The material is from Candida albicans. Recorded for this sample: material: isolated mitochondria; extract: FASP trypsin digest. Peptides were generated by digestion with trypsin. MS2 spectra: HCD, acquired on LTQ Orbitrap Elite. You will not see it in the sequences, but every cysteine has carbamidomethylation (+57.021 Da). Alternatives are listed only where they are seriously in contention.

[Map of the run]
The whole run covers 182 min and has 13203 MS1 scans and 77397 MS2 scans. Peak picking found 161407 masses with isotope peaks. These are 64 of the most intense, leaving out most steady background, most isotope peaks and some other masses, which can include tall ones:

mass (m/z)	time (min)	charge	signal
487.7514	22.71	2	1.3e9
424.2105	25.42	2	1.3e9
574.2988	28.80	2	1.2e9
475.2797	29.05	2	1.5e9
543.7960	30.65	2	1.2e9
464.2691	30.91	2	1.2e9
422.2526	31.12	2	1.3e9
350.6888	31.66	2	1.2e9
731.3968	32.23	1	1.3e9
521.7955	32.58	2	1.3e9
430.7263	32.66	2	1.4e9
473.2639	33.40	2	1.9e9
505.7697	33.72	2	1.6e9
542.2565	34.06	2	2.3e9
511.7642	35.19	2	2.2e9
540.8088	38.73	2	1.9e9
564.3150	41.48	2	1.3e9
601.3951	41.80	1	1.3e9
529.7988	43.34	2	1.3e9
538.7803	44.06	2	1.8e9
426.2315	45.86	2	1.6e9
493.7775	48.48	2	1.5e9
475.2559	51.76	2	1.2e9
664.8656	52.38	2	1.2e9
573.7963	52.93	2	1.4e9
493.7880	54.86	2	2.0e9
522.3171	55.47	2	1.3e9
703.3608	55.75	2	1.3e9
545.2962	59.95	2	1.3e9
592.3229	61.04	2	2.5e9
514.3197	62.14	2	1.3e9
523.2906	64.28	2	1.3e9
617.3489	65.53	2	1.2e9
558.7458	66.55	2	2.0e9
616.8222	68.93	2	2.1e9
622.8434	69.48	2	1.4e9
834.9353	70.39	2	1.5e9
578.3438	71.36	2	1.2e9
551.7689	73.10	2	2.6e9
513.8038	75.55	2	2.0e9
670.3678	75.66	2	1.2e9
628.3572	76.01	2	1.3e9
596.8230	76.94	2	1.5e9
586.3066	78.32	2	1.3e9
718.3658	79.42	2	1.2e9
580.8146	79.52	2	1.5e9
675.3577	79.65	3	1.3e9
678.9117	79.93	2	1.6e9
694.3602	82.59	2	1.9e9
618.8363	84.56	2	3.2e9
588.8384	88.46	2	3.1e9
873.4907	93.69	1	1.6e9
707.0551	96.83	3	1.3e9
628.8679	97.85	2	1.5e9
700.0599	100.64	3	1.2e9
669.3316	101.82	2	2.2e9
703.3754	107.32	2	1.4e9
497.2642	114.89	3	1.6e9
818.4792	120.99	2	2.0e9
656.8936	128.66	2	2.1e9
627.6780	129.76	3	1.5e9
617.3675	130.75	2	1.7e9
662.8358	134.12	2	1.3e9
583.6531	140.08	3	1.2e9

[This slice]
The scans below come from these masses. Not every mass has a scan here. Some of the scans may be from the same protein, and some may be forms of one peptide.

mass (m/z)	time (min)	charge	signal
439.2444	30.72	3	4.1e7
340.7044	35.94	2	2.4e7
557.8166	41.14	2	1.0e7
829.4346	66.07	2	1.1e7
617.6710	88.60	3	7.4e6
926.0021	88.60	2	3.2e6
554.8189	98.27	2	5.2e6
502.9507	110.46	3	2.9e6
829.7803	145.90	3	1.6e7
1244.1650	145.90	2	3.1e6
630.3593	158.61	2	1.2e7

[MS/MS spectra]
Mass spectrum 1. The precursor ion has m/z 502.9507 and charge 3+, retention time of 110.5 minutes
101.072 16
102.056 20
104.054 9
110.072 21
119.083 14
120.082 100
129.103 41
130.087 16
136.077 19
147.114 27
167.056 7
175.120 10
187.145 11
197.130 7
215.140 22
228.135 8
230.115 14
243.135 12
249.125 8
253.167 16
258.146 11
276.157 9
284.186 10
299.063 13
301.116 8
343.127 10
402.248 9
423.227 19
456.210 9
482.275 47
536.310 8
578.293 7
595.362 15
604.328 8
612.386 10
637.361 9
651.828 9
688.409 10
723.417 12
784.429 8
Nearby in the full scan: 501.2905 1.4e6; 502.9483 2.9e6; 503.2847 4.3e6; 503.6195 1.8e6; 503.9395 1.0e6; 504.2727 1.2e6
Candidates:
* LRPDLQFTIFEK	firm, 99%
Assignments:
101.072: Q immonium
102.056: E immonium
120.082: F immonium
129.103: y1-H2O
130.087: y1-NH3
147.114: y1
175.120: b3-H2O^2
187.145: int TI-CO
197.130: int TI-H2O
215.140: int TI
249.125: int FT
253.167: b2-NH3
258.146: y2-H2O
276.157: y2
423.227: y3
482.275: b4
536.310: y4
595.362: b5
637.361: y5
723.417: b6
784.429: y6

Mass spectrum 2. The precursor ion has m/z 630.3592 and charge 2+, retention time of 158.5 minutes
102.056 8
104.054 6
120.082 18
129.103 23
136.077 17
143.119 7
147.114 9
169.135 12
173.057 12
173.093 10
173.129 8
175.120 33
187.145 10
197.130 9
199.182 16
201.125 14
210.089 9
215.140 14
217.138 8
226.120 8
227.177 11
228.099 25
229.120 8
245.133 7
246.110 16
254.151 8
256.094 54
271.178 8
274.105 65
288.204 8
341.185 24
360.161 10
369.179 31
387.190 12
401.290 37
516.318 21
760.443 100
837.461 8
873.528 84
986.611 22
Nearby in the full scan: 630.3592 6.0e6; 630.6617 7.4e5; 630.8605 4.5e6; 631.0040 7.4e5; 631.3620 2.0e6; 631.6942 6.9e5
Candidates:
* DGTLLMLDILR	firm, 99%
Assignments:
104.054: M immonium
173.057: b2
175.120: y1
187.145: int TL-CO
197.130: int TL-H2O
199.182: int LL-CO
201.125: int LD-CO
215.140: int TL
217.138: int LM-CO
227.177: int LL
229.120: int LD
245.133: int LM
246.110: a3
256.094: b3-H2O
271.178: y2-NH3
274.105: b3
288.204: y2
360.161: int MLD
369.179: b4-H2O
387.190: b4
401.290: y3
516.318: y4
760.443: y6
873.528: y7
986.611: y8

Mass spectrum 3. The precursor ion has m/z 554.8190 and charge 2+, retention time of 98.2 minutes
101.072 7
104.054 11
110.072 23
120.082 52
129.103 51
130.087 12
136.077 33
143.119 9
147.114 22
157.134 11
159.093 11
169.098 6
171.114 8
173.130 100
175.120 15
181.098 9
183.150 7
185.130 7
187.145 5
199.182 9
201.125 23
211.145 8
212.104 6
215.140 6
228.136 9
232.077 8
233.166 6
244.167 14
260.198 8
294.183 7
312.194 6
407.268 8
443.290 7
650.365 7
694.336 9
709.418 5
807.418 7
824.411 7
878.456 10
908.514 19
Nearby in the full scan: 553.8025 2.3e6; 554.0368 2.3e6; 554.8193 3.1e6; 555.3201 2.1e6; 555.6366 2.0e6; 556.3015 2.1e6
Candidates:
* SIGTTIEFLK	fair, 75%
Assignments:
120.082: F immonium
129.103: y1-H2O
130.087: y1-NH3
143.119: int IG-CO
147.114: y1
171.114: int IG
173.130: a2
187.145: int TI-CO
201.125: b2
215.140: int TI
260.198: y2
407.268: y3
908.514: y8

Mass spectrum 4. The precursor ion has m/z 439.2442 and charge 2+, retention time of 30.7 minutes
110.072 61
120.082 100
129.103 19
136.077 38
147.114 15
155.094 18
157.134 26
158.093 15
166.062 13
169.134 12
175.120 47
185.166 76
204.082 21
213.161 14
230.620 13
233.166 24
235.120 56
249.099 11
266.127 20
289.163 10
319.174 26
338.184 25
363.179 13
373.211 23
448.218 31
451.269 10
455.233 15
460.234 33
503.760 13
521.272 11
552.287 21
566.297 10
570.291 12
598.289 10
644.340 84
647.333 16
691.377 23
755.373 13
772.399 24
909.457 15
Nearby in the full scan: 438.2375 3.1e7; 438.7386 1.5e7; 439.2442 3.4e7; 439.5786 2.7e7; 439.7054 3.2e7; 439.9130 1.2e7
Candidates: not identified

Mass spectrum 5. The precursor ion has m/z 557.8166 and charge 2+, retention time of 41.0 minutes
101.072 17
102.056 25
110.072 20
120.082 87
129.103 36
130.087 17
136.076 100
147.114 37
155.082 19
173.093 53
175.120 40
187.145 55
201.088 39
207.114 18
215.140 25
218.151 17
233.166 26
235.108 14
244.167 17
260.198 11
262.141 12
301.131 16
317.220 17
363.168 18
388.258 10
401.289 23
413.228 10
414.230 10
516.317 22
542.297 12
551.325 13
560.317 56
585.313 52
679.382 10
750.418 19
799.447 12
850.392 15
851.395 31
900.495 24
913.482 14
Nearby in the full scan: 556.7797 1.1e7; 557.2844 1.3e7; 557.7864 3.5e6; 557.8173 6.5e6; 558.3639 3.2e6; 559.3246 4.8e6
Candidates:
* TLTTLPQNAR	good, 90%
Assignments:
101.072: Q immonium
175.120: y1
187.145: a2
215.140: b2
585.313: y5
799.447: y7
900.495: y8

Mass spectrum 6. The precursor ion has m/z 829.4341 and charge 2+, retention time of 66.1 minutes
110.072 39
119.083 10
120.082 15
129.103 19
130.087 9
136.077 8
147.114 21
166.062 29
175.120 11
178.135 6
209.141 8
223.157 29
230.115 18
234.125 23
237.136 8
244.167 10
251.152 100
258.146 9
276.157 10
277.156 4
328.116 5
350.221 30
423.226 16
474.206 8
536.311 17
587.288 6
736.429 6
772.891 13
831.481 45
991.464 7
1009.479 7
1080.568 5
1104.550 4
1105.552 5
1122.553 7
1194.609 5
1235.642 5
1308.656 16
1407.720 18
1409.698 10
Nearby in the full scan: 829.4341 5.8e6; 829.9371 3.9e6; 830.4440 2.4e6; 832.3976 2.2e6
Candidates:
* LHVNNTNESILFEK	firm, 99%
Assignments:
110.072: H immonium
120.082: F immonium
129.103: y1-H2O
130.087: y1-NH3
147.114: y1
209.141: int HV-CO
223.157: a2
237.136: int HV
251.152: b2
258.146: y2-H2O
276.157: y2
350.221: b3
423.226: y3
536.311: y4
736.429: y6
772.891: y13^2
991.464: b9-H2O
1009.479: b9
1080.568: y9
1104.550: b10-H2O
1105.552: b10-H2O iso1
1122.553: b10
1194.609: y10
1235.642: b11
1308.656: y11
1407.720: y12

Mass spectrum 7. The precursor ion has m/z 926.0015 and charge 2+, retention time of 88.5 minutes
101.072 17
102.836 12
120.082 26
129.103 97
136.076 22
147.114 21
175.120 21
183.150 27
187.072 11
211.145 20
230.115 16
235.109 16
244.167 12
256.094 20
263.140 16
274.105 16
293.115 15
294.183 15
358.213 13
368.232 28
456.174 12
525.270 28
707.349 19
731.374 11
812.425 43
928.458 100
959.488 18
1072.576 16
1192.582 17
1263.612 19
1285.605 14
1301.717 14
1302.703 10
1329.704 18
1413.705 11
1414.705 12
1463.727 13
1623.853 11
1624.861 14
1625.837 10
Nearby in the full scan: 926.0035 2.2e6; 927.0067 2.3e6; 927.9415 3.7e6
Candidates:
* VKPIKEDETIEQFFK	good, 90%
Assignments:
101.072: Q immonium
120.082: F immonium
129.103: y1-H2O
147.114: y1
211.145: b2-NH3
294.183: y2
707.349: y11^2
812.425: y13^2
1285.605: y10
1413.705: y11
1414.705: y11 iso1
1623.853: y13
1624.861: y13 iso1

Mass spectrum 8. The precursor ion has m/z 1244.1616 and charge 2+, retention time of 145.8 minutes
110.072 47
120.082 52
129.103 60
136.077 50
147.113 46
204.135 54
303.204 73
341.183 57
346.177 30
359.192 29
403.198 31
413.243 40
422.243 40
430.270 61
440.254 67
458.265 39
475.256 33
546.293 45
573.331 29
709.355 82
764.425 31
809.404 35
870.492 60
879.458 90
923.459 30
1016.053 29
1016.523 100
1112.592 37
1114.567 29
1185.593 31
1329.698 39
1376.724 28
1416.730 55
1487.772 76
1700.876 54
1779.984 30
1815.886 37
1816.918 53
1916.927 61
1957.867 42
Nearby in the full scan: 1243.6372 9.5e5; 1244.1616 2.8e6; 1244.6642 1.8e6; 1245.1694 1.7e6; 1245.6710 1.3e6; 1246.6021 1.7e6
Candidates:
* LGSTVLTDNVASSIIHGIYAGDVGK	firm, 99%
Assignments:
110.072: H immonium
129.103: y1-H2O
136.077: Y immonium
147.113: y1
204.135: y2
303.204: y3
341.183: b4-H2O
359.192: b4
430.270: a5
440.254: b5-H2O
458.265: b5
475.256: y5
546.293: y6
709.355: y7
879.458: y9
1016.523: y10
1112.592: y11-NH3
1329.698: y13
1416.730: y14
1487.772: y15
1700.876: y17

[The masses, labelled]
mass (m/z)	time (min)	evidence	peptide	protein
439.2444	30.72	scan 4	unlabelled	-
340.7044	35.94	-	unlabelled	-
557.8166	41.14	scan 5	TLTTLPQNAR	HEM14
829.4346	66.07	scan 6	LHVNNTNESILFEK	HEM14
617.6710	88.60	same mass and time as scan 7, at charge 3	VKPIKEDETIEQFFK	HEM14
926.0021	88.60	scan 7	VKPIKEDETIEQFFK	HEM14
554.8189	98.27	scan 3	SIGTTIEFLK (uncertain)	HEM14, if the peptide is right
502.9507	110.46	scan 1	LRPDLQFTIFEK	HEM14
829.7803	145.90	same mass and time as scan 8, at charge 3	LGSTVLTDNVASSIIHGIYAGDVGK	HEM14
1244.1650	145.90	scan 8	LGSTVLTDNVASSIIHGIYAGDVGK	HEM14
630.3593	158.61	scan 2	DGTLLMLDILR	HEM14

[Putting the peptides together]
- Scans 1, 2, 5, 6, 7 and 8: 6 peptides of Protoporphyrinogen oxidase (HEM14, A0A1D8PEF0). These scans cover residues 2-11, 31-42, 55-68, 78-88, 151-165 and 168-192 of its 531 residues. Scan 3 may belong here too.